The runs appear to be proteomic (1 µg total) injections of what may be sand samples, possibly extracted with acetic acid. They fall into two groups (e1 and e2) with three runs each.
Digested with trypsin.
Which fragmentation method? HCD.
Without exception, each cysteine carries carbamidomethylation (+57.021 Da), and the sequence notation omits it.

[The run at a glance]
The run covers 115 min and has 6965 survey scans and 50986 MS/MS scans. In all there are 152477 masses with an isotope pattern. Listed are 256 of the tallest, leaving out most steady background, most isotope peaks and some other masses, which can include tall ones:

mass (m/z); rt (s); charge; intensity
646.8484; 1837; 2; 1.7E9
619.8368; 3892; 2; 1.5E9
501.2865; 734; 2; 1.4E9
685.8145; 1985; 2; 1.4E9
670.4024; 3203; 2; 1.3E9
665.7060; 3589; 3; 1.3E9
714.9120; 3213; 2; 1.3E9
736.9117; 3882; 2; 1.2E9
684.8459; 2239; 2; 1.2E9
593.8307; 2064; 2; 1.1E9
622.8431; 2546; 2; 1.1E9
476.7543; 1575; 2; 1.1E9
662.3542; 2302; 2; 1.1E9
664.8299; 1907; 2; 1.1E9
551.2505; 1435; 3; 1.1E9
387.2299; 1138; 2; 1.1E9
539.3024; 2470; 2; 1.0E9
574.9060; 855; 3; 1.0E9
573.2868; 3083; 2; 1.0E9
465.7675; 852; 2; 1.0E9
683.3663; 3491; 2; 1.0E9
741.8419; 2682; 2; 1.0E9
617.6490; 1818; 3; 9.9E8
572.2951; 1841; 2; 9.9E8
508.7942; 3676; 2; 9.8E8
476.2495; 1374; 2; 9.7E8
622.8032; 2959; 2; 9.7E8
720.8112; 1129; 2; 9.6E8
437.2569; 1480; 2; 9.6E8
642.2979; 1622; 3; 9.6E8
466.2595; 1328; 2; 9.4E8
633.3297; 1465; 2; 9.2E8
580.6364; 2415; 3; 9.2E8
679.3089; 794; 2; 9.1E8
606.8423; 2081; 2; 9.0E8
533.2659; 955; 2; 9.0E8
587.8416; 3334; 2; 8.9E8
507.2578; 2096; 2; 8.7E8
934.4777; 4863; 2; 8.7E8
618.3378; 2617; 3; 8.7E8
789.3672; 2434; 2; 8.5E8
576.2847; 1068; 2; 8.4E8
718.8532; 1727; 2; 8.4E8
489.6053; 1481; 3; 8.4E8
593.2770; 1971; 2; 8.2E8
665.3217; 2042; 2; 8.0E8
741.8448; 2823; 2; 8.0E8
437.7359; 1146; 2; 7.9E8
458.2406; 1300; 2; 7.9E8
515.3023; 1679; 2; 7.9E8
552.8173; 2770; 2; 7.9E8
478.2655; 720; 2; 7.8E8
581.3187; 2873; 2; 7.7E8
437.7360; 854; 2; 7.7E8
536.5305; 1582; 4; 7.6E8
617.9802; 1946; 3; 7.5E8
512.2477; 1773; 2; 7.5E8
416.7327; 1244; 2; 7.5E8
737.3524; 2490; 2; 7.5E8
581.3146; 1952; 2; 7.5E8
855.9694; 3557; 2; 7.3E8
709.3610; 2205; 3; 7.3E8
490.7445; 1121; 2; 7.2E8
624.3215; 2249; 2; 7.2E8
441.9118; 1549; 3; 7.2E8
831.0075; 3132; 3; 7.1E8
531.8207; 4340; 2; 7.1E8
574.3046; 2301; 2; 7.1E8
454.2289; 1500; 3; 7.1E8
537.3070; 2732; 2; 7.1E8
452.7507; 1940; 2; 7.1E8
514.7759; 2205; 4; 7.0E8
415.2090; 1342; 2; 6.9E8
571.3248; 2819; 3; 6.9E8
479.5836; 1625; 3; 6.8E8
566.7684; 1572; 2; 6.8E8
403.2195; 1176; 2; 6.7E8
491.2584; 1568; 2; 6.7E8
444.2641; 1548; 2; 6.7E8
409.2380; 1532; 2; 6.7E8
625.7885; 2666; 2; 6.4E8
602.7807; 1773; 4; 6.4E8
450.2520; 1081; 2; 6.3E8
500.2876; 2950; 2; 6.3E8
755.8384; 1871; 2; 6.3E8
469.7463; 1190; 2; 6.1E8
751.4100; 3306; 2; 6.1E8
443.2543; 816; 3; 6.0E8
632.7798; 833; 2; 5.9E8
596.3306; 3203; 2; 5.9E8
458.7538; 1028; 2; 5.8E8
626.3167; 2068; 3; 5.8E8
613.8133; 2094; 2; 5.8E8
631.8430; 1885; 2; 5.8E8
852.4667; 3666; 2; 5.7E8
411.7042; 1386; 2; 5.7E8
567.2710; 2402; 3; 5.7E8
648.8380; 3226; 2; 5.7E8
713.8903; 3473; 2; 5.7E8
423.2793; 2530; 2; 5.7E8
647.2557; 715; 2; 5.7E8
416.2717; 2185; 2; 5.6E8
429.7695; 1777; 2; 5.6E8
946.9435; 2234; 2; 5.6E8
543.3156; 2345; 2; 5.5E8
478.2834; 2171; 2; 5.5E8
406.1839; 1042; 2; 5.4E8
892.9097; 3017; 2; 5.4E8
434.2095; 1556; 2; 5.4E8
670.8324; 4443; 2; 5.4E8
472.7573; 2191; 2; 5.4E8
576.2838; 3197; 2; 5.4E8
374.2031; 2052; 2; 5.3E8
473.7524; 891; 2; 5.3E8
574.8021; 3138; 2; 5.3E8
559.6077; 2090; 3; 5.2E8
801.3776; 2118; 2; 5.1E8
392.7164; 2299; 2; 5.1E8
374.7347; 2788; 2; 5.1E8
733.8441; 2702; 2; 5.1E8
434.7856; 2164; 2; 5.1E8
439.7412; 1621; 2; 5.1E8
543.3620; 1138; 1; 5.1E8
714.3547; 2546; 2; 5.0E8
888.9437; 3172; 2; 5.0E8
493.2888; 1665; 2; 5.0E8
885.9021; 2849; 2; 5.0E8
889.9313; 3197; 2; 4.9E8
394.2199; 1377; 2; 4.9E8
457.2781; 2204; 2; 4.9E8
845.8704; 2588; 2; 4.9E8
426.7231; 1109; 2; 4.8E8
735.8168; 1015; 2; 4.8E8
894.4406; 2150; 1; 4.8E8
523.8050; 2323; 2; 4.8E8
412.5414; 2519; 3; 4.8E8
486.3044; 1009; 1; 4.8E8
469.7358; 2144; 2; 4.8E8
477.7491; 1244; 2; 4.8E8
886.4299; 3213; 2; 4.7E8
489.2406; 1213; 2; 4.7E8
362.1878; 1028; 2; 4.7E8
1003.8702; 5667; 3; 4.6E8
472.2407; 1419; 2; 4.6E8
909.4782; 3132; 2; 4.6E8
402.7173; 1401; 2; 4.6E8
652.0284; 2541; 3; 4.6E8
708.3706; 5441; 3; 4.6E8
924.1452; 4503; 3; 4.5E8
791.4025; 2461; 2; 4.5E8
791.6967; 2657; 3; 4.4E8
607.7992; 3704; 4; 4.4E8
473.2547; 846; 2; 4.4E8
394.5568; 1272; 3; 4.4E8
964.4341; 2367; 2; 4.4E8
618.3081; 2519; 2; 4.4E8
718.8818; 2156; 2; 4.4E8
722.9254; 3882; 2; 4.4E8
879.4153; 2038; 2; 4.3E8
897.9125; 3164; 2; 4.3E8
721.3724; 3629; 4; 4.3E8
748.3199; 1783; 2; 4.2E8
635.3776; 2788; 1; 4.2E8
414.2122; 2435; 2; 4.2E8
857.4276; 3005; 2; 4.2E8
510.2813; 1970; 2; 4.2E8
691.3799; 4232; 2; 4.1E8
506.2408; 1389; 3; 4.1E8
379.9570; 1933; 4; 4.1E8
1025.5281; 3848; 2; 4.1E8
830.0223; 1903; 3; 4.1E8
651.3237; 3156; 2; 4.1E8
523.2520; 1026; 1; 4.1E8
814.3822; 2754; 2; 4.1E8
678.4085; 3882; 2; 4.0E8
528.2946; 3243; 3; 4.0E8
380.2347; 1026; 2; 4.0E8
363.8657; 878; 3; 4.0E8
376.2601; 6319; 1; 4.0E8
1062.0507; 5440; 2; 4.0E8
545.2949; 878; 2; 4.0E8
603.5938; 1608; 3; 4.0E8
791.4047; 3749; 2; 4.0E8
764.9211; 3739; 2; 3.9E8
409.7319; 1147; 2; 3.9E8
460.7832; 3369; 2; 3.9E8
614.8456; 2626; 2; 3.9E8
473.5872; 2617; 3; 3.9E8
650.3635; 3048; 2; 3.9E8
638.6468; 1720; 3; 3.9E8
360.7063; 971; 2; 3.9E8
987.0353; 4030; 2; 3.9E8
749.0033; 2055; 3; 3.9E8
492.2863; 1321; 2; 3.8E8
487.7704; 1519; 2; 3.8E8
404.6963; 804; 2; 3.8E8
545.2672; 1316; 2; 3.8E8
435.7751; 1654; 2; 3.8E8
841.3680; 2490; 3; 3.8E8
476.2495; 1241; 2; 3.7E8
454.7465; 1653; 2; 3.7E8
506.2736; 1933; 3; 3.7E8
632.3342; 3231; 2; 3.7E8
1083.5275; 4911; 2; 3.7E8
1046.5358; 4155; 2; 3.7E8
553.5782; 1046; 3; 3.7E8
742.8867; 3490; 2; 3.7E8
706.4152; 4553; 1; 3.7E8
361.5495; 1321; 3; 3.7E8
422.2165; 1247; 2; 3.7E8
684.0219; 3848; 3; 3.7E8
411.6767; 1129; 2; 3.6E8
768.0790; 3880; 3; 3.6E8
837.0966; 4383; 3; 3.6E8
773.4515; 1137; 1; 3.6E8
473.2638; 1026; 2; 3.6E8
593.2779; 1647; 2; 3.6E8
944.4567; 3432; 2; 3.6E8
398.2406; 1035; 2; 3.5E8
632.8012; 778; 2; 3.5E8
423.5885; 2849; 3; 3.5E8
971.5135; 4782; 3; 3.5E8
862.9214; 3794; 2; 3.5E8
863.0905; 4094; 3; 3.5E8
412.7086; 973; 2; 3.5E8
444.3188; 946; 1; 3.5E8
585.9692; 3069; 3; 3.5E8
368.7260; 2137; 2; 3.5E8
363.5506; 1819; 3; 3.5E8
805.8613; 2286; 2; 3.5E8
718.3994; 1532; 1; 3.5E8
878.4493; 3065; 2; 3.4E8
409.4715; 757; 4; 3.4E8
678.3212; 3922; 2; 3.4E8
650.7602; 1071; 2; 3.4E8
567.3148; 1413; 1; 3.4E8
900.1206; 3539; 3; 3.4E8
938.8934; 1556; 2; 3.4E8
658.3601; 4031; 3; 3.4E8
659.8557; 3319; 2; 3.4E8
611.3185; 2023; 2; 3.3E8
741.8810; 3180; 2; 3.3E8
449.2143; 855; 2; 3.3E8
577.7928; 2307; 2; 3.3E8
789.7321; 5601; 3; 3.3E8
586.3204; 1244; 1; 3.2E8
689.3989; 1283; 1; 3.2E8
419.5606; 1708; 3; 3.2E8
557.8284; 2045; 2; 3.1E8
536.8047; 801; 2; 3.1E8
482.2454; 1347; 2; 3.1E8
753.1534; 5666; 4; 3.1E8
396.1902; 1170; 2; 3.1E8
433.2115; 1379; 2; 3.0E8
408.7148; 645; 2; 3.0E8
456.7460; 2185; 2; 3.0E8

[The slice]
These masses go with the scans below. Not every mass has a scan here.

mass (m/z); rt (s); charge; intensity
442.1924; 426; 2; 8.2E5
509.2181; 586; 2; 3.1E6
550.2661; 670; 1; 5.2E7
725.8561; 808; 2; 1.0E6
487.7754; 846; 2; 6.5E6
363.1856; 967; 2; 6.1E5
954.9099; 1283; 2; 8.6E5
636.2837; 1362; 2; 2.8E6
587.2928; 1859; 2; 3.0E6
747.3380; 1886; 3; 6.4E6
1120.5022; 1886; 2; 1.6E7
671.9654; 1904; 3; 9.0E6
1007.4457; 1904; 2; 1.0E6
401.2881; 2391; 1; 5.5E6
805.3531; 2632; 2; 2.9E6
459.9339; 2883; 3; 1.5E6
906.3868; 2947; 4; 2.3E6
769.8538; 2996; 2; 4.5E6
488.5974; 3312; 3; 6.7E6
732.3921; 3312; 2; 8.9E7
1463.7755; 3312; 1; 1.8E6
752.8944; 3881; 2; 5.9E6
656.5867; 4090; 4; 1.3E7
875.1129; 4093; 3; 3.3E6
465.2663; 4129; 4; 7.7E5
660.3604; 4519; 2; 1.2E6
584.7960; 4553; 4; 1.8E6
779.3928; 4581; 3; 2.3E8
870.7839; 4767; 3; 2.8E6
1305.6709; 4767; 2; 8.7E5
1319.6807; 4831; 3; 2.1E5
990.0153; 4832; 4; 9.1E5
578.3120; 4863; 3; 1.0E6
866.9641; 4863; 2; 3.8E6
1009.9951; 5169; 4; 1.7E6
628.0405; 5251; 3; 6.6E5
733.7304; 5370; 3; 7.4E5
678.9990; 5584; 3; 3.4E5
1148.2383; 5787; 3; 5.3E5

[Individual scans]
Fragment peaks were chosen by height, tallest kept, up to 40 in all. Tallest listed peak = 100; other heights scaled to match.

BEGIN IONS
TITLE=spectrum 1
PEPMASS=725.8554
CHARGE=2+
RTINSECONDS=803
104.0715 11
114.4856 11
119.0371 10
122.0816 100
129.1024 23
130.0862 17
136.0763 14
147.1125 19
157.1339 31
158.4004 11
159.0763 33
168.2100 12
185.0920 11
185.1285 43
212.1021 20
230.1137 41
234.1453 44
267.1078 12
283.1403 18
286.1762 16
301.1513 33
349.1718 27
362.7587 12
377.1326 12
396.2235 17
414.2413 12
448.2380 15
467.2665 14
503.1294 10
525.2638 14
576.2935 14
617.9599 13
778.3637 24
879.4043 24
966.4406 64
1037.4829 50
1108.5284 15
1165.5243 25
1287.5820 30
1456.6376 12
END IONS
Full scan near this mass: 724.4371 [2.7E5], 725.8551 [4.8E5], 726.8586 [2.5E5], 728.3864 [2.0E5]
Peak identities:
147.1125,y1
234.1453,y2
349.1718,y3
448.2380,y4
576.2935,y5
778.3637,y7
879.4043,y8
966.4406,y9
1037.4829,y10
1108.5284,y11
1165.5243,y12
185.1285,b2
286.1762,b3
414.2413,b5
129.1024,y1-18
130.0862,y1-17
396.2235,b5-18
467.2665,b6-18
1287.5820,b14-17
157.1339,a2
159.0763,internal TG
212.1021,internal ATG-18
230.1137,internal ATG
301.1513,internal ATGA
Best hit: LATGAASTSDQVDSK [0.99]

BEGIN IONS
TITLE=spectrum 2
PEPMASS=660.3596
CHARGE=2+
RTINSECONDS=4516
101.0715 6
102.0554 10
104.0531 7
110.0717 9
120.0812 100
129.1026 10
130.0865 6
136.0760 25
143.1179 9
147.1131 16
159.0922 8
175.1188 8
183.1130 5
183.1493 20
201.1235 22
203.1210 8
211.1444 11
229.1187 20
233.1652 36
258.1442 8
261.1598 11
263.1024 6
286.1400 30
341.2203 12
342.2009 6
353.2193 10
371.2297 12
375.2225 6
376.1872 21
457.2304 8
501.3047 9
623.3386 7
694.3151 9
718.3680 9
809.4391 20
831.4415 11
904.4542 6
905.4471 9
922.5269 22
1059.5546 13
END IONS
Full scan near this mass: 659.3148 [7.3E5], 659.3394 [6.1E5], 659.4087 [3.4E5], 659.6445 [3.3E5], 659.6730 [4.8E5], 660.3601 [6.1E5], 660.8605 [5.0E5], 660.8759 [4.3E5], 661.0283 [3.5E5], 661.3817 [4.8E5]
Peak identities:
147.1131,y1
375.2225,y3
718.3680,y6
831.4415,y7
1059.5546,y9
261.1598,b2
376.1872,b3
129.1026,y1-18
130.0865,y1-17
258.1442,y2-18
233.1652,a2
263.1024,internal FD
342.2009,internal DIL
457.2304,internal DILD
102.0554,E immonium
120.0812,F immonium
Best hit: LFDILDLDVEK [0.99]
Likely also present: LDGILSVTDFIK/2 at m/z 660.88, with b2 229.1187, b3 286.1400, y5 623.3386, y7 809.4391, y8 922.5269

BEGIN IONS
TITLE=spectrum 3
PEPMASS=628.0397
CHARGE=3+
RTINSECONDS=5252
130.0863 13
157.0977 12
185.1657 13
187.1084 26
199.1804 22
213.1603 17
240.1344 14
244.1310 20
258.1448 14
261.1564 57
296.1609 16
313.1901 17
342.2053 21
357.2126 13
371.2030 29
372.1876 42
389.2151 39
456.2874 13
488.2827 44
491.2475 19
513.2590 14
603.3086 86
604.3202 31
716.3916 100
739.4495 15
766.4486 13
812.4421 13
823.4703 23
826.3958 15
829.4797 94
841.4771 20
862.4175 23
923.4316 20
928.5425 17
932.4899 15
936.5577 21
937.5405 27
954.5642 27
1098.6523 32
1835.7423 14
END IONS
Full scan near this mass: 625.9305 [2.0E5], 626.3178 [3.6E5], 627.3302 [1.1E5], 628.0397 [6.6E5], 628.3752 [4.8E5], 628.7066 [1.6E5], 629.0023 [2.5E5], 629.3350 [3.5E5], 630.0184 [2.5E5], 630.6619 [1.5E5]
Peak identities:
261.1564,y2
389.2151,y3
488.2827,y4
603.3086,y5
716.3916,y6
829.4797,y7
928.5425,y8
1098.6523,y10
157.0977,b2
244.1310,b3
357.2126,b4
456.2874,b5
841.4771,b9
954.5642,b10
130.0863,y1-17
371.2030,y3-18
372.1876,y3-17
812.4421,y7-17
766.4486,b8-18
823.4703,b9-18
936.5577,b10-18
937.5405,b10-17
185.1657,internal LV-28
213.1603,internal LV
240.1344,internal GSL-18
258.1448,internal GSL
342.2053,internal LLD
Best hit: VGSLVNTLGLVLLDVQNK [0.99]

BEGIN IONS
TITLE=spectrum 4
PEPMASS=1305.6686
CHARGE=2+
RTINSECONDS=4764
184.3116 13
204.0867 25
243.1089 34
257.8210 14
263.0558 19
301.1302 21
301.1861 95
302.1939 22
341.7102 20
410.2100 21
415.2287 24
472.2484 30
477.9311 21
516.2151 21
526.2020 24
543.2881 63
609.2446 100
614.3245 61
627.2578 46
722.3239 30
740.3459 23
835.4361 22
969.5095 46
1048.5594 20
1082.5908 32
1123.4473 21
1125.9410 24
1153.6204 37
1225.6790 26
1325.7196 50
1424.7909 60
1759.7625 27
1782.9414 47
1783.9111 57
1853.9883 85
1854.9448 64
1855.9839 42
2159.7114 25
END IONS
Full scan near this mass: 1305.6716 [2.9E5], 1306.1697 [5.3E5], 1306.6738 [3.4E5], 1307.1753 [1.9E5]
Peak identities:
301.1861,y3
415.2287,y4
472.2484,y5
543.2881,y6
614.3245,y7
969.5095,y10
1082.5908,y11
1153.6204,y12
1325.7196,y14
1424.7909,y15
1782.9414,y19
1853.9883,y20
243.1089,b2
526.2020,b4-17
627.2578,b5-17
740.3459,b6-17
301.1302,internal NW
516.2151,internal NWNT
Best hit: QNWNTIADGSVVTAAINQLAAGNPGK [0.99]

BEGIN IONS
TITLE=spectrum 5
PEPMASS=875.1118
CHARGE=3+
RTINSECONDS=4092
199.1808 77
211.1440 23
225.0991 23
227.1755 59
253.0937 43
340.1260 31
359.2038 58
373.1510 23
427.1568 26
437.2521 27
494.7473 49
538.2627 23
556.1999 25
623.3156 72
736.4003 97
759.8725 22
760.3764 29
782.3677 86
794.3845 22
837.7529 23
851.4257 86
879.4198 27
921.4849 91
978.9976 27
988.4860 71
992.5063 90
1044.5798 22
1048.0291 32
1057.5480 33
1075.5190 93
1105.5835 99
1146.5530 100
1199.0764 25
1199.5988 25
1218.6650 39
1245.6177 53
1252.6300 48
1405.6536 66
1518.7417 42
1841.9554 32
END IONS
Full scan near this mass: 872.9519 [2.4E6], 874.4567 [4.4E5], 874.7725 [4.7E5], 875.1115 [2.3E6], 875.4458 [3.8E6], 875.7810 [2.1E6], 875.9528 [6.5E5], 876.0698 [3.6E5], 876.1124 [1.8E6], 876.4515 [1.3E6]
Peak identities:
437.2521,y3
623.3156,y5
736.4003,y6
851.4257,y7
988.4860,y8
494.7473,y8(2+)
1075.5190,y9
538.2627,y9(2+)
1146.5530,y10
1245.6177,y11
1405.6536,y12
1518.7417,y13
759.8725,y13(2+)
1841.9554,y16
921.4849,y16(2+)
978.9976,y17(2+)
1199.0764,y21(2+)
227.1755,b2
782.3677,b7
879.4198,b8
992.5063,b9
1105.5835,b10
1218.6650,b11
199.1808,a2
211.1440,internal PL
225.0991,internal SH
253.0937,internal HD
340.1260,internal SHD
427.1568,internal SSHD
760.3764,y13(2+)+i
Best hit: LLESSHDPLILCVASHDIGEYVR [0.99]

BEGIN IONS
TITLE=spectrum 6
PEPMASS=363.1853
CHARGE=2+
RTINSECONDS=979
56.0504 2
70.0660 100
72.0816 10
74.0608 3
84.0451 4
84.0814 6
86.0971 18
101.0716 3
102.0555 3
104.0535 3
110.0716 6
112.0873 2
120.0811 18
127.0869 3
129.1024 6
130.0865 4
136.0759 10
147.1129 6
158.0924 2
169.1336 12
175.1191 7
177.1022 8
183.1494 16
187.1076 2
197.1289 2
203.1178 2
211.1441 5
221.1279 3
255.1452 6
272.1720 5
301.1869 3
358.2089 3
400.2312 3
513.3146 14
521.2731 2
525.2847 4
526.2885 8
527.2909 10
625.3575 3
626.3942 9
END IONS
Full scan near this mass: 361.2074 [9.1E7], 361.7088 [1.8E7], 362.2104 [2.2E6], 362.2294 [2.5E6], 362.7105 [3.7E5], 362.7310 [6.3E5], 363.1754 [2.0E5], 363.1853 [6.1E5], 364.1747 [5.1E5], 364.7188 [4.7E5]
Peak identities:
147.1129,y1
301.1869,y3
358.2089,y4
521.2731,y5
129.1024,y1-18
130.0865,y1-17
187.1076,y2-17
177.1022,a2
70.0660,P immonium
84.0814,K-17 immonium
120.0811,F immonium
136.0759,Y immonium
Best hit: GFYGPGK [0.95]

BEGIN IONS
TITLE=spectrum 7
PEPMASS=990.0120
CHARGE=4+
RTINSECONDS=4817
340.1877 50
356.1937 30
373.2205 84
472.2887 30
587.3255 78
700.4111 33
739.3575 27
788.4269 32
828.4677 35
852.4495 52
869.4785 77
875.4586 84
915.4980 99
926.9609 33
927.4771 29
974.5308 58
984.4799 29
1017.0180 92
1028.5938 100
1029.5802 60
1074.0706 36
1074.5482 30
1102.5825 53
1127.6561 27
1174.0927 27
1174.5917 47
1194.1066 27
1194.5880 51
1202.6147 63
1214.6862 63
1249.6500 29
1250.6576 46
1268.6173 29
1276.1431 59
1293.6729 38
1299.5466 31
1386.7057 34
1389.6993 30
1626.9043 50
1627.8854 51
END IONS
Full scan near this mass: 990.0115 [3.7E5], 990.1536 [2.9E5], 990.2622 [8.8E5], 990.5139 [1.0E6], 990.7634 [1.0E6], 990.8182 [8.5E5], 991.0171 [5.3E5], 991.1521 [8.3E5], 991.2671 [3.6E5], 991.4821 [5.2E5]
Peak identities:
373.2205,y3
472.2887,y4
788.4269,y7
875.4586,y8
974.5308,y9
1102.5825,y10
1249.6500,y11
1386.7057,y12
1017.0180,y17(2+)
1174.0927,y20(2+)
1202.6147,y21(2+)
1276.1431,y22(2+)
869.4785,b8
1293.6729,b12
356.1937,y3-17
926.9609,y16-17(2+)
1194.1066,y21-17(2+)
739.3575,b7-17
852.4495,b8-17
340.1877,internal PEI
1174.5917,y20(2+)+i
Best hit: LIATENNLPTPEIFGSNIYQQLNHFQVSTSQVPTR [0.90]

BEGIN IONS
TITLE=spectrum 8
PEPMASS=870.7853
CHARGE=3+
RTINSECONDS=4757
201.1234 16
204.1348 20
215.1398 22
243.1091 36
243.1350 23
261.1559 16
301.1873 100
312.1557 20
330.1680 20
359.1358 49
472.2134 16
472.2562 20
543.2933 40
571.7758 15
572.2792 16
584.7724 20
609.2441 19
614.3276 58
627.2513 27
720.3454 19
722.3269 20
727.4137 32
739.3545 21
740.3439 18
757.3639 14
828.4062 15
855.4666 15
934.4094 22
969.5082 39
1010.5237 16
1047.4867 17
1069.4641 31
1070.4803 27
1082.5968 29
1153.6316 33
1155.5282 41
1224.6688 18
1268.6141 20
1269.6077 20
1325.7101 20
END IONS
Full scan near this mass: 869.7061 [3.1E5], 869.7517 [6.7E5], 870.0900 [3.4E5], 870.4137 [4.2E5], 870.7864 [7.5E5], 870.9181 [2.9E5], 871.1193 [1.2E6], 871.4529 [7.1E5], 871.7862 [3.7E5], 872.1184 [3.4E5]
Same neutral mass as scan 4, at another charge and at about the same time. The peaks in common include scan 4's y3, y5, y6, y7, y10, y11, y12 and y14.
Peak identities:
204.1348,y2
301.1873,y3
472.2562,y5
543.2933,y6
614.3276,y7
727.4137,y8
855.4666,y9
969.5082,y10
1082.5968,y11
1153.6316,y12
1224.6688,y13
1325.7101,y14
243.1091,b2
757.3639,b6
828.4062,b7
627.2513,b5-17
739.3545,b6-18
740.3439,b6-17
1069.4641,b10-18
201.1234,internal VT
215.1398,internal TI
Best hit: QNWNTIADGSVVTAAINQLAAGNPGK [0.99]

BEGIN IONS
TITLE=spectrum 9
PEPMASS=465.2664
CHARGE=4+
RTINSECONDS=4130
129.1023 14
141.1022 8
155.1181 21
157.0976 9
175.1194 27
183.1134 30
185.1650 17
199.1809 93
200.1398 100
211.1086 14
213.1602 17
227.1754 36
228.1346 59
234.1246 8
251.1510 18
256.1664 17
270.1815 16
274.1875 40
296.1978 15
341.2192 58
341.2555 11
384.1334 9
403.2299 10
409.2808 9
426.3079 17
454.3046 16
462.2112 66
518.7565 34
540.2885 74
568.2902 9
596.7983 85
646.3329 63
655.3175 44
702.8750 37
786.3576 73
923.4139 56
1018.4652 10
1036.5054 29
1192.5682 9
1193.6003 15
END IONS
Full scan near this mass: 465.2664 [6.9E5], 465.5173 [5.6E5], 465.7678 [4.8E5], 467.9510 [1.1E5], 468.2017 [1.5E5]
Peak identities:
175.1194,y1
274.1875,y2
403.2299,y3
540.2885,y4
655.3175,y5
786.3576,y6
923.4139,y7
462.2112,y7(2+)
1036.5054,y8
518.7565,y8(2+)
568.2902,y9(2+)
596.7983,y10(2+)
646.3329,y11(2+)
702.8750,y12(2+)
227.1754,b2
341.2192,b3
454.3046,b4
199.1809,a2
426.3079,a4
129.1023,internal VG-28
157.0976,internal VG
185.1650,internal IV-28
200.1398,internal LN-28
213.1602,internal IV
228.1346,internal LN
251.1510,internal LH
256.1664,internal VGV
270.1815,internal IVG
384.1334,internal HMD
Best hit: LLNIIVGVLHMDHEVR [0.99]

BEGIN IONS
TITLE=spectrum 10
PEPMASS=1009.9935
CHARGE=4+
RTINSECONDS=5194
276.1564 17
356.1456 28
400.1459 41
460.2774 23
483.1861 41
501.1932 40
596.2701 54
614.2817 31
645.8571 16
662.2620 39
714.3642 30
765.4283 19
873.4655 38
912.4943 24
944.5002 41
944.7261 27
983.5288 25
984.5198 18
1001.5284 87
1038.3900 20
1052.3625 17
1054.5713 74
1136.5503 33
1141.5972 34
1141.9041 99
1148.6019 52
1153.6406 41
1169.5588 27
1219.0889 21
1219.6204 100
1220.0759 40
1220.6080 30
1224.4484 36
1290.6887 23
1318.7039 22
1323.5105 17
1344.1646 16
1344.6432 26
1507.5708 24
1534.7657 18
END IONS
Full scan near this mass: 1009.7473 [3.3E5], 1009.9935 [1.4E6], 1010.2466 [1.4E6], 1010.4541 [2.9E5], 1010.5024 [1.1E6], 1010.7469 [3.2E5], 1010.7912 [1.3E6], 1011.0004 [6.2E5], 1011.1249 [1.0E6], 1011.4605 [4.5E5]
Peak identities:
765.4283,y6
912.4943,y7
983.5288,y8
1054.5713,y9
1153.6406,y10
1290.6887,y11
645.8571,y11(2+)
1169.5588,y20(2+)
1219.0889,y21(2+)
1344.1646,y23(2+)
400.1459,b3
501.1932,b4
614.2817,b5
483.1861,b4-18
596.2701,b5-18
356.1456,internal PEE
Best hit: MMHTIPEEPVLAHIVSQMENESNQHVAAFTYNVLR selected as M+1 [0.50] / MMHTIPEEPVLAHIVSQMEN(deam)ESNQHVAAFTYNVLR [0.15] / MMHTIPEEPVLAHIVSQMENESN(deam)QHVAAFTYNVLR [0.10] / anything else [0.25]

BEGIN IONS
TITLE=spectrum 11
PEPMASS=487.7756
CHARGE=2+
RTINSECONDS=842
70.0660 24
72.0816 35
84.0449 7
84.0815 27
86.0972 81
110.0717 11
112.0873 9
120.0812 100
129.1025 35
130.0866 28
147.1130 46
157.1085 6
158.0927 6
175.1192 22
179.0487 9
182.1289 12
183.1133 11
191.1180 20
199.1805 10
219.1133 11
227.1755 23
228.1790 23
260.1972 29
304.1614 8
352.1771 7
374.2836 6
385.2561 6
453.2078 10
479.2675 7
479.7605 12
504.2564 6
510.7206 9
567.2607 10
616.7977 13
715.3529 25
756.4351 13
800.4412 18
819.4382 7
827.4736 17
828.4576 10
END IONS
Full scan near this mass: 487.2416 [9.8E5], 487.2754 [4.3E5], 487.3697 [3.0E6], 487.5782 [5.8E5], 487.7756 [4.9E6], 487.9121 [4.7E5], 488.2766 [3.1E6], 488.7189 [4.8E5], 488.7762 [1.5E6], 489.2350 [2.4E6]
Peak identities:
147.1130,y1
260.1972,y2
756.4351,y6
827.4736,y7
219.1133,b2
504.2564,b4
715.3529,b6
129.1025,y1-18
130.0866,y1-17
191.1180,a2
70.0660,P immonium
84.0449,E-18 immonium
84.0815,K-17 immonium
86.0972,L/I immonium
112.0873,R-17 immonium
120.0812,F immonium
Best hit: FAERPNIK [0.99]

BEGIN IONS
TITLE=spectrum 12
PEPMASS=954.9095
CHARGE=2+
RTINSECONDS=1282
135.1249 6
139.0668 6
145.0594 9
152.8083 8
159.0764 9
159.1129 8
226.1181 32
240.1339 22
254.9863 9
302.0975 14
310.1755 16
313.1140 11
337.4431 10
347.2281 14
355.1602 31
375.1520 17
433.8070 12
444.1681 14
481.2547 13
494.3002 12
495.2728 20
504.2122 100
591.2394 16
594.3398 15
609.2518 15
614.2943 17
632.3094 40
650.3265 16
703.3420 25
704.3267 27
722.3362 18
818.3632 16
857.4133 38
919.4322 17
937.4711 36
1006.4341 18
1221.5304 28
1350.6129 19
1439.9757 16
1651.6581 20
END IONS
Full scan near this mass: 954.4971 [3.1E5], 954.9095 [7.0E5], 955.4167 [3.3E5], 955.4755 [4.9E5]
Peak identities:
504.2122,y4
632.3094,y5
703.3420,y6
818.3632,y7
919.4322,y8
1006.4341,y9
1221.5304,y11
1651.6581,y15
159.0764,b2
614.2943,y5-18
240.1339,b3-18
355.1602,b4-18
226.1181,internal PQ
302.0975,internal DGE
375.1520,internal STDA
Best hit: ASVDGEESQSTDAKPQEM [0.99]

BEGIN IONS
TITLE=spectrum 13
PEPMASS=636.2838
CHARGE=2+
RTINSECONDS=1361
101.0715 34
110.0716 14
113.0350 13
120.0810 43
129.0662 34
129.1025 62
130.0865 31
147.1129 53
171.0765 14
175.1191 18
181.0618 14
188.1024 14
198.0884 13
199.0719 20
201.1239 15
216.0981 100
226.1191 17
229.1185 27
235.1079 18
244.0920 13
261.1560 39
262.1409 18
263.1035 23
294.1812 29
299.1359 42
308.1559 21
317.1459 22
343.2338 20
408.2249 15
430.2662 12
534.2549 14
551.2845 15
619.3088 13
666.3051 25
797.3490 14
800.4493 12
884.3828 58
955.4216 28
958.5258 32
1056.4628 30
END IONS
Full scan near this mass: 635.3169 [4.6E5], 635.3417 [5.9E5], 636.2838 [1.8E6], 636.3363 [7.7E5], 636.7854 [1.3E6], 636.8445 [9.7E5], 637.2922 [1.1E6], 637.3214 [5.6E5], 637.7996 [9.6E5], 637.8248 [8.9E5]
Peak identities:
147.1129,y1
294.1812,y2
551.2845,y4
666.3051,y5
797.3490,y6
884.3828,y7
955.4216,y8
1056.4628,y9
216.0981,b2
317.1459,b3
129.1025,y1-18
130.0865,y1-17
534.2549,y4-17
198.0884,b2-18
199.0719,b2-17
299.1359,b3-18
188.1024,a2
244.0920,internal DQ
101.0715,Q immonium
120.0810,F immonium
Best hit: TNTASMDQEFK [0.99]

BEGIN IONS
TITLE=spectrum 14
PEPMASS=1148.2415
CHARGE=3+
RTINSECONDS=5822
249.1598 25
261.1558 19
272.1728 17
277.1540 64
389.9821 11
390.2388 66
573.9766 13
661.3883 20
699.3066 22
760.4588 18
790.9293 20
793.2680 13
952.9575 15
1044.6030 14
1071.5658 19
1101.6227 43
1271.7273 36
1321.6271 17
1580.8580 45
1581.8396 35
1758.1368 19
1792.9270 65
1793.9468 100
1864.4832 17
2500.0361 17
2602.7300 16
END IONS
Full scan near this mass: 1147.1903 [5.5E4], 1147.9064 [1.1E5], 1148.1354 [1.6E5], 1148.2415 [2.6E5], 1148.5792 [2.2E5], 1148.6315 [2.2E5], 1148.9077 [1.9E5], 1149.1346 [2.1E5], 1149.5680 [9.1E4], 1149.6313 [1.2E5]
Peak identities: no ion series assigned
Best hit: no reliable match

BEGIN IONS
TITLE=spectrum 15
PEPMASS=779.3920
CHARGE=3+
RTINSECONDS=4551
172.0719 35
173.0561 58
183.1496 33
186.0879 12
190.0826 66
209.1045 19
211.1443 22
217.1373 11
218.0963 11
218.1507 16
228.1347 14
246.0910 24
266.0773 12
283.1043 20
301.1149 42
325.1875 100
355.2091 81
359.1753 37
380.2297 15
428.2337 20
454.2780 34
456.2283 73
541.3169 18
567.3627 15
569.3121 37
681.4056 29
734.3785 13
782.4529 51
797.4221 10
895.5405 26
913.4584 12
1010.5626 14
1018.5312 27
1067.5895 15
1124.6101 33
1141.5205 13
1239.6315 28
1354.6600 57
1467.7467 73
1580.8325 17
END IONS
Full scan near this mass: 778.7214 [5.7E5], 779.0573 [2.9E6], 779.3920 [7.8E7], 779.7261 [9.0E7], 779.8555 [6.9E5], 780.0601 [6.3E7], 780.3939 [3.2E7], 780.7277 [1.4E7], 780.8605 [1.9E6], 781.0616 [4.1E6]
Peak identities:
218.1507,y2
355.2091,y3
454.2780,y4
567.3627,y5
681.4056,y6
782.4529,y7
895.5405,y8
1010.5626,y9
1067.5895,y10
1124.6101,y11
1239.6315,y12
1354.6600,y13
1467.7467,y14
734.3785,y14(2+)
1580.8325,y15
913.4584,y17(2+)
1018.5312,y19(2+)
173.0561,b2
301.1149,b3
283.1043,b3-18
183.1496,internal PL-28
186.0879,internal GQ
209.1045,internal HA
211.1443,internal PL
218.0963,internal NM-28
228.1347,internal LN
246.0910,internal NM
325.1875,internal PLN
359.1753,internal LNM
456.2283,internal PLNM
569.3121,internal PLNMI
Best hit: DGQPLNMILDDGGDLTNLVHAK [0.99]

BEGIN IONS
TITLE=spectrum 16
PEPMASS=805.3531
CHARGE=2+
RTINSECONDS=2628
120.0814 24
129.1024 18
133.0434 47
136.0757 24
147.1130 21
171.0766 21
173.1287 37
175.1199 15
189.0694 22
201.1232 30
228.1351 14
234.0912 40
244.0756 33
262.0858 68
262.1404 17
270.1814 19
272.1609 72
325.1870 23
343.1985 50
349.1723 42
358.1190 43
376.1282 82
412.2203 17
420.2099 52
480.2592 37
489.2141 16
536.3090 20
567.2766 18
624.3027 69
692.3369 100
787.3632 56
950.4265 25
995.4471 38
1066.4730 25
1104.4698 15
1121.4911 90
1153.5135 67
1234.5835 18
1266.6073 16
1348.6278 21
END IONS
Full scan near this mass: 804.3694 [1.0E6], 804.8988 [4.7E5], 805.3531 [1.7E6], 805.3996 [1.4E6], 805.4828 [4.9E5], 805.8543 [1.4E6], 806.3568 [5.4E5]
Peak identities:
147.1130,y1
262.1404,y2
349.1723,y3
420.2099,y4
567.2766,y5
624.3027,y6
787.3632,y7
950.4265,y8
1121.4911,y10
1234.5835,y11
1348.6278,y12
262.0858,b2
376.1282,b3
489.2141,b4
129.1024,y1-18
1104.4698,y10-17
244.0756,b2-18
358.1190,b3-18
133.0434,a1
234.0912,a2
228.1351,internal NL
120.0814,F immonium
136.0757,Y immonium
Best hit: CTNLGNYYGFASDK [0.99]
Likely also present: SIAAISASTDPDSFAR/2 at m/z 804.90, with y1 175.1199, b2 201.1232, b3 272.1609, b4 343.1985, y4 480.2592, y6 692.3369, y9 995.4471, y11 1153.5135

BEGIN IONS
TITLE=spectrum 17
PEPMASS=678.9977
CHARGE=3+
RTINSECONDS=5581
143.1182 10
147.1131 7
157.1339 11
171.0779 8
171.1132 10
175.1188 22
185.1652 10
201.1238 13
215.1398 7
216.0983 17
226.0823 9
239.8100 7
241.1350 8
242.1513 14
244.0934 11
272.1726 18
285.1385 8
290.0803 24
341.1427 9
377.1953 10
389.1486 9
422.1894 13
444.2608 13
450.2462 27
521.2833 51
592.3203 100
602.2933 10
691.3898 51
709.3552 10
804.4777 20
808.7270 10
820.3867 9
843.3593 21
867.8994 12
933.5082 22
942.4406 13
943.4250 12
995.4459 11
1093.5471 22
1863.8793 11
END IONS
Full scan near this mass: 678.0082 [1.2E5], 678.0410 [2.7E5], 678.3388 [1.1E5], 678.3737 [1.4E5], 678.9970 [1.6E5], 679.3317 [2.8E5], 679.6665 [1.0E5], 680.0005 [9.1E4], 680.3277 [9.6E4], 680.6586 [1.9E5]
Peak identities:
175.1188,y1
450.2462,y4
521.2833,y5
592.3203,y6
691.3898,y7
804.4777,y8
933.5082,y9
1093.5471,y10
244.0934,b2
341.1427,b3
843.3593,b8
942.4406,b9
226.0823,b2-18
216.0983,a2
143.1182,internal AV-28
171.1132,internal AV
201.1238,internal SL
242.1513,internal AAV
290.0803,internal CE
389.1486,internal VCE
Best hit: NEPCSLAAVCELVAAFAGR [0.99]

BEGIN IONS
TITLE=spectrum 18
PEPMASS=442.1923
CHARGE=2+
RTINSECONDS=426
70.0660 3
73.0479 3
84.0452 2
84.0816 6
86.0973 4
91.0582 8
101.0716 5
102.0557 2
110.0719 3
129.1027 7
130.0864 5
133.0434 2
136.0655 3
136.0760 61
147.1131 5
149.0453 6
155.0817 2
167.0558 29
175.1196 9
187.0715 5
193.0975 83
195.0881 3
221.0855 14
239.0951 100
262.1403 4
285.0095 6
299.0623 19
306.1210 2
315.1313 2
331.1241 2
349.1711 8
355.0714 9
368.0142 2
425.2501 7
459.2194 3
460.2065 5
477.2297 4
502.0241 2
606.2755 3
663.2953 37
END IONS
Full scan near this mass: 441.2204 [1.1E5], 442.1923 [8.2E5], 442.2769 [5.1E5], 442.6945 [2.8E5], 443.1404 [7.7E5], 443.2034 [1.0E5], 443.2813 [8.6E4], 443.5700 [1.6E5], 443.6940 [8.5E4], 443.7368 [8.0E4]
Peak identities:
147.1131,y1
262.1403,y2
349.1711,y3
477.2297,y4
606.2755,y5
663.2953,y6
129.1027,y1-18
130.0864,y1-17
459.2194,y4-18
460.2065,y4-17
193.0975,a2
187.0715,internal GE
315.1313,internal GEQ
331.1241,internal QSD
84.0452,E-18 immonium
84.0816,K-17 immonium
101.0716,Q immonium
102.0557,E immonium
136.0760,Y immonium
Best hit: GYGEQSDK [0.99]

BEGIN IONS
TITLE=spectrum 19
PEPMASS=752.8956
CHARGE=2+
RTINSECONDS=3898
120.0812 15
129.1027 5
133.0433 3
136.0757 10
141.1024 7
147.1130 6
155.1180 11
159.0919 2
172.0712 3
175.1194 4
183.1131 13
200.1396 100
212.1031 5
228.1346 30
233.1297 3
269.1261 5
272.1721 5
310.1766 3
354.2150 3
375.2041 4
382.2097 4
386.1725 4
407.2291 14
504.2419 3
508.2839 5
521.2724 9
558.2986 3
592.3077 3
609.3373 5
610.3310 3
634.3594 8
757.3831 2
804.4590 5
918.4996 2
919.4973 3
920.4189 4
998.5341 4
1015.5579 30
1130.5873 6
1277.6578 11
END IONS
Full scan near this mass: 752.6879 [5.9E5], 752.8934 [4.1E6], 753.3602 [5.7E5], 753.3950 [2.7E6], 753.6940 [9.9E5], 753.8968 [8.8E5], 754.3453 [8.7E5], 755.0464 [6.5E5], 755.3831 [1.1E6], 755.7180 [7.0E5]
Peak identities:
147.1130,y1
310.1766,y2
407.2291,y3
521.2724,y4
634.3594,y5
804.4590,y7
918.4996,y8
1015.5579,y9
508.2839,y9(2+)
1130.5873,y10
1277.6578,y11
228.1346,b2
375.2041,b3
129.1027,y1-18
504.2419,y4-17
998.5341,y9-17
200.1396,a2
172.0712,internal NG
212.1031,internal PN
269.1261,internal PNG
382.2097,internal PNGI
609.3373,internal PNGILN
120.0812,F immonium
136.0757,Y immonium
Best hit: NIFDPNGILNPYK [0.99]

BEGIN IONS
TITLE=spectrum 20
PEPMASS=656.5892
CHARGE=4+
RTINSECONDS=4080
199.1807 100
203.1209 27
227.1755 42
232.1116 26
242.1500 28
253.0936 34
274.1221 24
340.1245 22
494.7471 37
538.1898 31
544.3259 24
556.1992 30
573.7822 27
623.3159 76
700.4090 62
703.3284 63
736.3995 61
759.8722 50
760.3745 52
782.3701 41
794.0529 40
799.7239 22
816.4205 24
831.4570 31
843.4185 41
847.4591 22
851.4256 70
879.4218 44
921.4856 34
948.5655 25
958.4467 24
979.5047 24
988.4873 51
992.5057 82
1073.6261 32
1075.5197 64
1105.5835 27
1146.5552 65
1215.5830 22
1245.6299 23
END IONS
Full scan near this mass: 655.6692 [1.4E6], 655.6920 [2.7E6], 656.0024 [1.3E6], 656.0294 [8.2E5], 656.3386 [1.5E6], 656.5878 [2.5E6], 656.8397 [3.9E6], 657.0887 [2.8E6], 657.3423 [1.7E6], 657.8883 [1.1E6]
The same neutral mass as scan 5, in a different charge state and at about the same time. The peaks in common include that scan's y7, y8, y8(2+), y9, y10, y11, y13(2+) and y16(2+).
Peak identities:
623.3159,y5
736.3995,y6
851.4256,y7
988.4873,y8
494.7471,y8(2+)
1075.5197,y9
1146.5552,y10
573.7822,y10(2+)
1245.6299,y11
703.3284,y12(2+)
759.8722,y13(2+)
816.4205,y14(2+)
921.4856,y16(2+)
799.7239,y21(3+)
227.1755,b2
782.3701,b7
879.4218,b8
992.5057,b9
1105.5835,b10
199.1807,a2
253.0936,internal HD
274.1221,internal LC
340.1245,internal SHD
760.3745,y13(2+)+i
Best hit: LLESSHDPLILCVASHDIGEYVR [0.99]

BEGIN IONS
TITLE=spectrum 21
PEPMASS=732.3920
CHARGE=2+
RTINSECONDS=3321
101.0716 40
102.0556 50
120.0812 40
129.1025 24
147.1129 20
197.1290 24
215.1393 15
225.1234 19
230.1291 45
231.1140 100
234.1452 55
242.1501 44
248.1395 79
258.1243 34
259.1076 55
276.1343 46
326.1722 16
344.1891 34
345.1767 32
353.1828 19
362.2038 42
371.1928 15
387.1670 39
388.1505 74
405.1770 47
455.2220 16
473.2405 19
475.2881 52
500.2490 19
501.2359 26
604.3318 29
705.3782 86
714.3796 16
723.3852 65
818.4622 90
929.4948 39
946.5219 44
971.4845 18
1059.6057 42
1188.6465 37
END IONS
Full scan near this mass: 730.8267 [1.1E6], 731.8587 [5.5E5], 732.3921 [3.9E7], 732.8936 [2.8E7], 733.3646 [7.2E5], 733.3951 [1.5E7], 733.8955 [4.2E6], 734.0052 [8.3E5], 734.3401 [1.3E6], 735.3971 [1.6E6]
Peak identities:
147.1129,y1
234.1452,y2
362.2038,y3
475.2881,y4
604.3318,y5
705.3782,y6
818.4622,y7
946.5219,y8
1059.6057,y9
1188.6465,y10
276.1343,b2
405.1770,b3
129.1025,y1-18
344.1891,y3-18
345.1767,y3-17
929.4948,y8-17
258.1243,b2-18
259.1076,b2-17
387.1670,b3-18
388.1505,b3-17
500.2490,b4-18
501.2359,b4-17
971.4845,b8-18
101.0716,a1
248.1395,a2
723.3852,precursor-18(2+)
197.1290,internal LT-18
215.1393,internal LT
242.1501,internal LQ
353.1828,internal ELQ-18
371.1928,internal ELQ
102.0556,E immonium
120.0812,F immonium
Best hit: QFELQLTELQSK [0.99]

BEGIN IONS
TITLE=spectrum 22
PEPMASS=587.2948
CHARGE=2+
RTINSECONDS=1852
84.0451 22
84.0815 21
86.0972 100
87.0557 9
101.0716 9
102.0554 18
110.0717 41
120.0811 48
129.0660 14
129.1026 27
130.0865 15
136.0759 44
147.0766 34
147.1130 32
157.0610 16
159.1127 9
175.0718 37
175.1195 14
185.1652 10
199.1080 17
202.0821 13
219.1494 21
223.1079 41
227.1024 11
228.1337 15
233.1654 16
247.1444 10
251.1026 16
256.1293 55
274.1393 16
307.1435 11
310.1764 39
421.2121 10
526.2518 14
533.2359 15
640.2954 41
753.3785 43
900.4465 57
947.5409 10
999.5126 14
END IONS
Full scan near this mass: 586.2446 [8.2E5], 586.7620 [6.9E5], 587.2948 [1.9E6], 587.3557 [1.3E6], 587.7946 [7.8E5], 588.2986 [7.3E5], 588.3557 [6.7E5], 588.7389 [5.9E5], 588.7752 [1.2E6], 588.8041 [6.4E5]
Peak identities:
147.1130,y1
310.1764,y2
526.2518,y4
640.2954,y5
753.3785,y6
900.4465,y7
999.5126,y8
175.0718,b2
274.1393,b3
421.2121,b4
129.1026,y1-18
130.0865,y1-17
157.0610,b2-18
256.1293,b3-18
147.0766,a2
202.0821,internal NS
219.1494,internal VF-28
228.1337,internal IN
247.1444,internal VF
84.0451,E-18 immonium
84.0815,K-17 immonium
86.0972,L/I immonium
87.0557,N immonium
102.0554,E immonium
120.0811,F immonium
136.0759,Y immonium
Best hit: SSVFINSEYK [0.99]

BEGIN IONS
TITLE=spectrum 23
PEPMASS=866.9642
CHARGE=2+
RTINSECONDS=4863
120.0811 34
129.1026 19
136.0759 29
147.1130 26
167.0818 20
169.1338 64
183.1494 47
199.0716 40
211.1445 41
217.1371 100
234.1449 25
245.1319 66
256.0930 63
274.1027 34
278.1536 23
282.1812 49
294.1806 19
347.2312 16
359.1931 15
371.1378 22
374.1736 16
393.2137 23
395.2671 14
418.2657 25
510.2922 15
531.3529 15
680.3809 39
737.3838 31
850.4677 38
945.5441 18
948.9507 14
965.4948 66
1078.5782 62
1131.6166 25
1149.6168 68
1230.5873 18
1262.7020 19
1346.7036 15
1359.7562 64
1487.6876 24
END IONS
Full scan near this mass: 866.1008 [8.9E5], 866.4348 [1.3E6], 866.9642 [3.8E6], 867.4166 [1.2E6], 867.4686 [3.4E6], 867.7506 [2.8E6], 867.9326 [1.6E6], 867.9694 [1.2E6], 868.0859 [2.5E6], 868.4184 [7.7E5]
Peak identities:
147.1130,y1
737.3838,y6
850.4677,y7
965.4948,y8
1078.5782,y9
1149.6168,y10
1262.7020,y11
1359.7562,y12
680.3809,y12(2+)
245.1319,b2
374.1736,b3
129.1026,y1-18
217.1371,a2
183.1494,internal PL-28
211.1445,internal PL
282.1812,internal PLA
395.2671,internal PLAL
510.2922,internal PLALD
120.0811,F immonium
Best hit: LMEPLALDLSNEFLK [0.98]

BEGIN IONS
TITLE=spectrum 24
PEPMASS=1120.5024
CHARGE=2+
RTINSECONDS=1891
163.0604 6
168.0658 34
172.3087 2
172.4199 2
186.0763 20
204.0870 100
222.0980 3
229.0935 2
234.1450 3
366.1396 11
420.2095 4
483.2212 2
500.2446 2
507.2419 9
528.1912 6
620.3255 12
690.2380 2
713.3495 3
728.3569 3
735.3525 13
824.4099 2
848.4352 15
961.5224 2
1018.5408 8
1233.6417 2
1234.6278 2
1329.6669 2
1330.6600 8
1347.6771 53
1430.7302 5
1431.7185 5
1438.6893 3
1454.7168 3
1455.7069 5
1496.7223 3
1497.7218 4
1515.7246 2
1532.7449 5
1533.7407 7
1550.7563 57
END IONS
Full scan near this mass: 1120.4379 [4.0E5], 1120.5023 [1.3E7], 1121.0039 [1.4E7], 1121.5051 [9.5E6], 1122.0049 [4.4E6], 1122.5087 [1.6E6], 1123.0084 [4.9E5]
Peak identities:
234.1450,y2
420.2095,y4
507.2419,y5
620.3255,y6
735.3525,y7
848.4352,y8
961.5224,y9
1018.5408,y10
1233.6417,y12
229.0935,b2
500.2446,b5
728.3569,b7
483.2212,b5-17
824.4099,b8-17
168.0658,HexNAc-2H2O
186.0763,HexNAc-H2O
204.0870,HexNAc
366.1396,HexHexNAc
528.1912,Hex2HexNAc
1347.6771,Y0
1550.7563,Y1
Best hit: N(HexNAc2Hex3)NTGIIDLSGESK [0.90]

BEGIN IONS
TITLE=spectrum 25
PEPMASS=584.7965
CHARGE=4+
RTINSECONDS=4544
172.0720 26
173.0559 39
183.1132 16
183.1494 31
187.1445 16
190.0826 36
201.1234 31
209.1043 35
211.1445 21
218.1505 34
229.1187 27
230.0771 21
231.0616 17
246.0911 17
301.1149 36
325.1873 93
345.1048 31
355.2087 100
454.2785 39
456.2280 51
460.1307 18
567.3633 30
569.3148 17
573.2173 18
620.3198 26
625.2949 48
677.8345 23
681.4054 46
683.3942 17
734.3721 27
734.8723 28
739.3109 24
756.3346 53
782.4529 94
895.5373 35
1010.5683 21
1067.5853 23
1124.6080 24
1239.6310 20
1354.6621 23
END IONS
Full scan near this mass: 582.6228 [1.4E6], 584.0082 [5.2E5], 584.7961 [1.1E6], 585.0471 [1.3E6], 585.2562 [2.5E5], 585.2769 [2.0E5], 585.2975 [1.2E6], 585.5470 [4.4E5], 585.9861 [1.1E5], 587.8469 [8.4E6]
The same neutral mass as scan 15, in a different charge state and at about the same time. Shared peaks include that scan's y7, y8, y9, y10, y11, y12, y13 and y14(2+).
Peak identities:
218.1505,y2
355.2087,y3
454.2785,y4
567.3633,y5
681.4054,y6
782.4529,y7
895.5373,y8
1010.5683,y9
1067.5853,y10
1124.6080,y11
1239.6310,y12
620.3198,y12(2+)
1354.6621,y13
677.8345,y13(2+)
734.3721,y14(2+)
173.0559,b2
301.1149,b3
625.2949,b6
756.3346,b7
201.1234,y2-17
739.3109,b7-17
183.1494,internal PL-28
209.1043,internal HA
211.1445,internal PL
229.1187,internal LD
230.0771,internal DGG
231.0616,internal DD
246.0911,internal NM
325.1873,internal PLN
345.1048,internal DDGG
456.2280,internal PLNM
569.3148,internal PLNMI
734.8723,y14(2+)+i
Best hit: DGQPLNMILDDGGDLTNLVHAK [0.99]

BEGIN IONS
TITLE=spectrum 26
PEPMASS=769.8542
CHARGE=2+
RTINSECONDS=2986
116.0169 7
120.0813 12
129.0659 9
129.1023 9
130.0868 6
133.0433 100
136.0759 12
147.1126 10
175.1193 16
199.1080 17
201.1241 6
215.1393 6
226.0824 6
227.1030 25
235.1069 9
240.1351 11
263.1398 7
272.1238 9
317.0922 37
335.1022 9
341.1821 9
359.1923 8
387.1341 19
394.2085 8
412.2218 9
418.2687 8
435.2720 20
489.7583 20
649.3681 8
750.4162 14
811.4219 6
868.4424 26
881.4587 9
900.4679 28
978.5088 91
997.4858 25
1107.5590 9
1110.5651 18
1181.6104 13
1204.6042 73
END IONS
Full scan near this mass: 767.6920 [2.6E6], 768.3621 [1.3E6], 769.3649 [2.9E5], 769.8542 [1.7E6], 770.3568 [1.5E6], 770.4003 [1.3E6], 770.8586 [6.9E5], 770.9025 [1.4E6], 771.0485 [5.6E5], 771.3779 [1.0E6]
Peak identities:
175.1193,y1
435.2720,y3
649.3681,y5
750.4162,y6
881.4587,y7
978.5088,y8
489.7583,y8(2+)
1107.5590,y9
1204.6042,y10
335.1022,b3
317.0922,b3-18
199.1080,internal PE-28
201.1241,internal TV
227.1030,internal PE
387.1341,internal CPE
120.0813,F immonium
133.0433,C(cam) immonium
Best hit: SSCPEPMTVDFIR [0.99]
Likely also present: GSLTALEGYTETAVK/2 at m/z 770.40, with y1 147.1126, b4 359.1923, y4 418.2687, y7 811.4219, y8 868.4424, y9 997.4858, y10 1110.5651, y11 1181.6104

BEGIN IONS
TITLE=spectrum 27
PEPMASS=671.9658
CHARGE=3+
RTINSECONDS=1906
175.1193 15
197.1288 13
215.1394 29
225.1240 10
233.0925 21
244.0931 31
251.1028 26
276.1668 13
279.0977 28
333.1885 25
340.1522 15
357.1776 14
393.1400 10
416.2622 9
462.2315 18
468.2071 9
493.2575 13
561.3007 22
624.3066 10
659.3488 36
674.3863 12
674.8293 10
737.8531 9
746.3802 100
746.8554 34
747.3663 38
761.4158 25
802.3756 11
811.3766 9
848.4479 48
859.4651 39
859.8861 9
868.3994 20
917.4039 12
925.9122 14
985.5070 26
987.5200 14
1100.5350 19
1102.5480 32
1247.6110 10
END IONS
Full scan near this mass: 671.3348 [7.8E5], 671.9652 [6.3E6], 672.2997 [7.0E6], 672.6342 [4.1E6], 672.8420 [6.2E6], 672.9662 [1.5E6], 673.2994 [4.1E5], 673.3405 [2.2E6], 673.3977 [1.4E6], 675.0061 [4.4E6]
Peak identities:
175.1193,y1
276.1668,y2
333.1885,y3
462.2315,y4
561.3007,y5
674.3863,y6
761.4158,y7
848.4479,y8
985.5070,y9
493.2575,y9(2+)
1100.5350,y10
1247.6110,y11
624.3066,y11(2+)
674.8293,y12(2+)
746.8554,y14(2+)
811.3766,y15(2+)
868.3994,y16(2+)
925.9122,y17(2+)
279.0977,b2
393.1400,b3
737.8531,y14-18(2+)
802.3756,y15-18(2+)
859.8861,y16-17(2+)
917.4039,y17-17(2+)
251.1028,a2
244.0931,internal NE
Best hit: YDNEGSTFDHSSIVEGTR [0.99]

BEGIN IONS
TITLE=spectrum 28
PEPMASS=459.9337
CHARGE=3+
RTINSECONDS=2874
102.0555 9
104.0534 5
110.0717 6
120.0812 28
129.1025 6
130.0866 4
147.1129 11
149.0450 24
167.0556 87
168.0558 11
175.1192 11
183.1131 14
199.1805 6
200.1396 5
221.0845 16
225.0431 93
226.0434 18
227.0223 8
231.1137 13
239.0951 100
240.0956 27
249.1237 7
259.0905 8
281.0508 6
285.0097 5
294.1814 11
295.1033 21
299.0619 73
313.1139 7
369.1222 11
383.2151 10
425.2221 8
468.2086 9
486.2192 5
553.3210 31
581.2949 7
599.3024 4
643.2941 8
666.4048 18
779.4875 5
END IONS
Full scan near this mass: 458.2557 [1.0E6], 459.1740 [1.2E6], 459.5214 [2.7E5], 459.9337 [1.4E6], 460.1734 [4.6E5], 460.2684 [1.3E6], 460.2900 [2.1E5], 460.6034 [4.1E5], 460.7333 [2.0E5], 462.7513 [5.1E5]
Peak identities:
175.1192,y1
383.2151,y3
553.3210,y5
666.4048,y6
779.4875,y7
486.2192,b4
599.3024,b5
468.2086,b4-18
581.2949,b5-18
200.1396,a2
102.0555,E immonium
110.0717,H immonium
Best hit: QVEEIIIGIAHR [0.90]

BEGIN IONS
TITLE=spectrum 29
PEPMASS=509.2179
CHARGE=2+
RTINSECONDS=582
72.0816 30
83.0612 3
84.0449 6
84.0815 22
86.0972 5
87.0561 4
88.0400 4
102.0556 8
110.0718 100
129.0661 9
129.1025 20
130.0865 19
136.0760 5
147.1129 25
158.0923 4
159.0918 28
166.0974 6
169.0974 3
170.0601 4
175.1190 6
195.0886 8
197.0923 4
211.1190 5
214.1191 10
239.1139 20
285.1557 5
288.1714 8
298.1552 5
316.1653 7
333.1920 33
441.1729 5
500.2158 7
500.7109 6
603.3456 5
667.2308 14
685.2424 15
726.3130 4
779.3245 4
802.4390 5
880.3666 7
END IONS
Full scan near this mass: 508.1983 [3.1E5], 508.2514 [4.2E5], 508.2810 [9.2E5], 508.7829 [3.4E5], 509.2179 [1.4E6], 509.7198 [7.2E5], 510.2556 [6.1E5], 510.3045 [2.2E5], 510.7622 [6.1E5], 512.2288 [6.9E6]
Peak identities:
147.1129,y1
333.1920,y2
779.3245,y6
880.3666,y7
239.1139,b2
441.1729,b4
685.2424,b6
129.1025,y1-18
130.0865,y1-17
316.1653,y2-17
667.2308,b6-18
211.1190,a2
500.2158,precursor-18(2+)
84.0449,E-18 immonium
84.0815,K-17 immonium
88.0400,D immonium
102.0556,E immonium
110.0718,H immonium
159.0918,W immonium
Best hit: HTSDEDWK [0.99]

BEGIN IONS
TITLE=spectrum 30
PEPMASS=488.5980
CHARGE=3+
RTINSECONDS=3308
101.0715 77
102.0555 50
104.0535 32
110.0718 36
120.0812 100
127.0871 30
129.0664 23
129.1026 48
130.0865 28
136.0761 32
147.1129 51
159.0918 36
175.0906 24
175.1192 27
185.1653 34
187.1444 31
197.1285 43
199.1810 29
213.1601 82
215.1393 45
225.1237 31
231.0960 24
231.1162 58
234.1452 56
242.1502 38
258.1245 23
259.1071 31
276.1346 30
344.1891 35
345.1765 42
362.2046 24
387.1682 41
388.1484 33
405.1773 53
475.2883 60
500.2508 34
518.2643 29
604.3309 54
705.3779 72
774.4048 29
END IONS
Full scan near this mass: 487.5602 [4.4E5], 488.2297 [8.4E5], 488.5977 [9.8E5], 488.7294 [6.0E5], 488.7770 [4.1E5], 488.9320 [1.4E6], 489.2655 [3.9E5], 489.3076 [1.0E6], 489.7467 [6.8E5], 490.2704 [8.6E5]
Same neutral mass as scan 21, at another charge and at about the same time. Recurring here: scan 21's b2, b3, y1, y2, y3, y4, y5 and y6.
Peak identities:
147.1129,y1
234.1452,y2
362.2046,y3
475.2883,y4
604.3309,y5
705.3779,y6
276.1346,b2
405.1773,b3
518.2643,b4
129.1026,y1-18
130.0865,y1-17
344.1891,y3-18
345.1765,y3-17
258.1245,b2-18
259.1071,b2-17
387.1682,b3-18
388.1484,b3-17
500.2508,b4-18
101.0715,a1
187.1444,internal LT-28
197.1285,internal LT-18
215.1393,internal LT
231.0960,internal TE
242.1502,internal LQ
102.0555,E immonium
120.0812,F immonium
Best hit: QFELQLTELQSK [0.99]

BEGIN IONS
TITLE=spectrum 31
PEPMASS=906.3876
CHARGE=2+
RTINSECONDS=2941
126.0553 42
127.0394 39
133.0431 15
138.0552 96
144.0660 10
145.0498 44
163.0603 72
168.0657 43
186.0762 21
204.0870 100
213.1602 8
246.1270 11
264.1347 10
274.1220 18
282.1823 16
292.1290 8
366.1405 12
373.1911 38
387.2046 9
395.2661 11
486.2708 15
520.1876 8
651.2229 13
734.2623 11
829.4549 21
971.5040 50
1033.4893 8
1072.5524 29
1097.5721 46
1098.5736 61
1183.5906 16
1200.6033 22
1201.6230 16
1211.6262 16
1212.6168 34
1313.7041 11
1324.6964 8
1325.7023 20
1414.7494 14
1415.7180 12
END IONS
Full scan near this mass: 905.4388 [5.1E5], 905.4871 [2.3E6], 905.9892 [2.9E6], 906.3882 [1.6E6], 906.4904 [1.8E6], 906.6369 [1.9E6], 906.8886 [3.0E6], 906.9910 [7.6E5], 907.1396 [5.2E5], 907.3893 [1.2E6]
Peak identities: no ion series assigned
Best hit: none found

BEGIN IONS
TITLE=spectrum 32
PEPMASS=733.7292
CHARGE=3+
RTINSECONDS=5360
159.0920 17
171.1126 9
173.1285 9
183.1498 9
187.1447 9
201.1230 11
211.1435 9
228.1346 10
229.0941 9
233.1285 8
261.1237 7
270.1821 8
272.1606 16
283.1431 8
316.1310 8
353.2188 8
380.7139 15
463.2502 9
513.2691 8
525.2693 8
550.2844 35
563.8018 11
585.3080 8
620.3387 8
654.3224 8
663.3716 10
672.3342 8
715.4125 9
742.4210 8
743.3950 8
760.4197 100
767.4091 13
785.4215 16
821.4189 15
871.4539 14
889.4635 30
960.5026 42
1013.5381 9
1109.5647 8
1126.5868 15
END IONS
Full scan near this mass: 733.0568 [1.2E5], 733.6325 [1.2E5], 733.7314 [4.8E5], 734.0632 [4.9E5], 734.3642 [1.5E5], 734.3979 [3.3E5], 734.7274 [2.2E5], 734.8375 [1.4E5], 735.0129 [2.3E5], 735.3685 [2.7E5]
Peak identities:
463.2502,y4
550.2844,y5
663.3716,y6
760.4197,y7
380.7139,y7(2+)
889.4635,y8
960.5026,y9
171.1126,b2
270.1821,b3
585.3080,b5
672.3342,b6
785.4215,b7
1126.5868,b10
742.4210,y7-18
743.3950,y7-17
871.4539,y8-18
654.3224,b6-18
767.4091,b7-18
1109.5647,b10-17
173.1285,internal SL-28
183.1498,internal PL-28
201.1230,internal SL
211.1435,internal PL
228.1346,internal LN
229.0941,internal NN
316.1310,internal WE
513.2691,internal PLSNT
159.0920,W immonium
Best hit: IGVWESLLNNLAEPLSNTTK [0.99]

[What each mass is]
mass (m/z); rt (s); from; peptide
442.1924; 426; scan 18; GYGEQSDK
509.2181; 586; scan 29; HTSDEDWK
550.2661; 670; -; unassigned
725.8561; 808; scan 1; LATGAASTSDQVDSK
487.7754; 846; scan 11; FAERPNIK
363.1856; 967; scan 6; GFYGPGK
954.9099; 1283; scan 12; ASVDGEESQSTDAKPQEM
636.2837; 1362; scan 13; TNTASMDQEFK
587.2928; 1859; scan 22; SSVFINSEYK
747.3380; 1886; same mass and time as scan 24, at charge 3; N(HexNAc2Hex3)NTGIIDLSGESK
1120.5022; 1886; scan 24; N(HexNAc2Hex3)NTGIIDLSGESK
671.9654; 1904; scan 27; YDNEGSTFDHSSIVEGTR
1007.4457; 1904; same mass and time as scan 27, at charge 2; YDNEGSTFDHSSIVEGTR
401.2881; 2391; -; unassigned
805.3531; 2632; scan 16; CTNLGNYYGFASDK
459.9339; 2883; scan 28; QVEEIIIGIAHR
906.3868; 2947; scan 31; unassigned
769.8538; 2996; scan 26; SSCPEPMTVDFIR
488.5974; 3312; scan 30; QFELQLTELQSK
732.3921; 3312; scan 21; QFELQLTELQSK
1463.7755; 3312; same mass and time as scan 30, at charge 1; QFELQLTELQSK
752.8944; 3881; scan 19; NIFDPNGILNPYK
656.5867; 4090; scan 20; LLESSHDPLILCVASHDIGEYVR
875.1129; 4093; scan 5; LLESSHDPLILCVASHDIGEYVR
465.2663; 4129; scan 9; LLNIIVGVLHMDHEVR
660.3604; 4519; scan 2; LFDILDLDVEK
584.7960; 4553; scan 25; DGQPLNMILDDGGDLTNLVHAK
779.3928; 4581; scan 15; DGQPLNMILDDGGDLTNLVHAK
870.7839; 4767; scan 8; QNWNTIADGSVVTAAINQLAAGNPGK
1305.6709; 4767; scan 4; QNWNTIADGSVVTAAINQLAAGNPGK
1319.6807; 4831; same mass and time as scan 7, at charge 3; LIATENNLPTPEIFGSNIYQQLNHFQVSTSQVPTR
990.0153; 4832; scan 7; LIATENNLPTPEIFGSNIYQQLNHFQVSTSQVPTR
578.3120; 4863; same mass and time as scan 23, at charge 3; LMEPLALDLSNEFLK
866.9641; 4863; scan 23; LMEPLALDLSNEFLK
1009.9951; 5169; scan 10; MMHTIPEEPVLAHIVSQMENESNQHVAAFTYNVLR selected as M+1 (uncertain)
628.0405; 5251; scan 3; VGSLVNTLGLVLLDVQNK
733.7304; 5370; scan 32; IGVWESLLNNLAEPLSNTTK
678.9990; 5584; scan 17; NEPCSLAAVCELVAAFAGR
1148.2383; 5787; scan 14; unassigned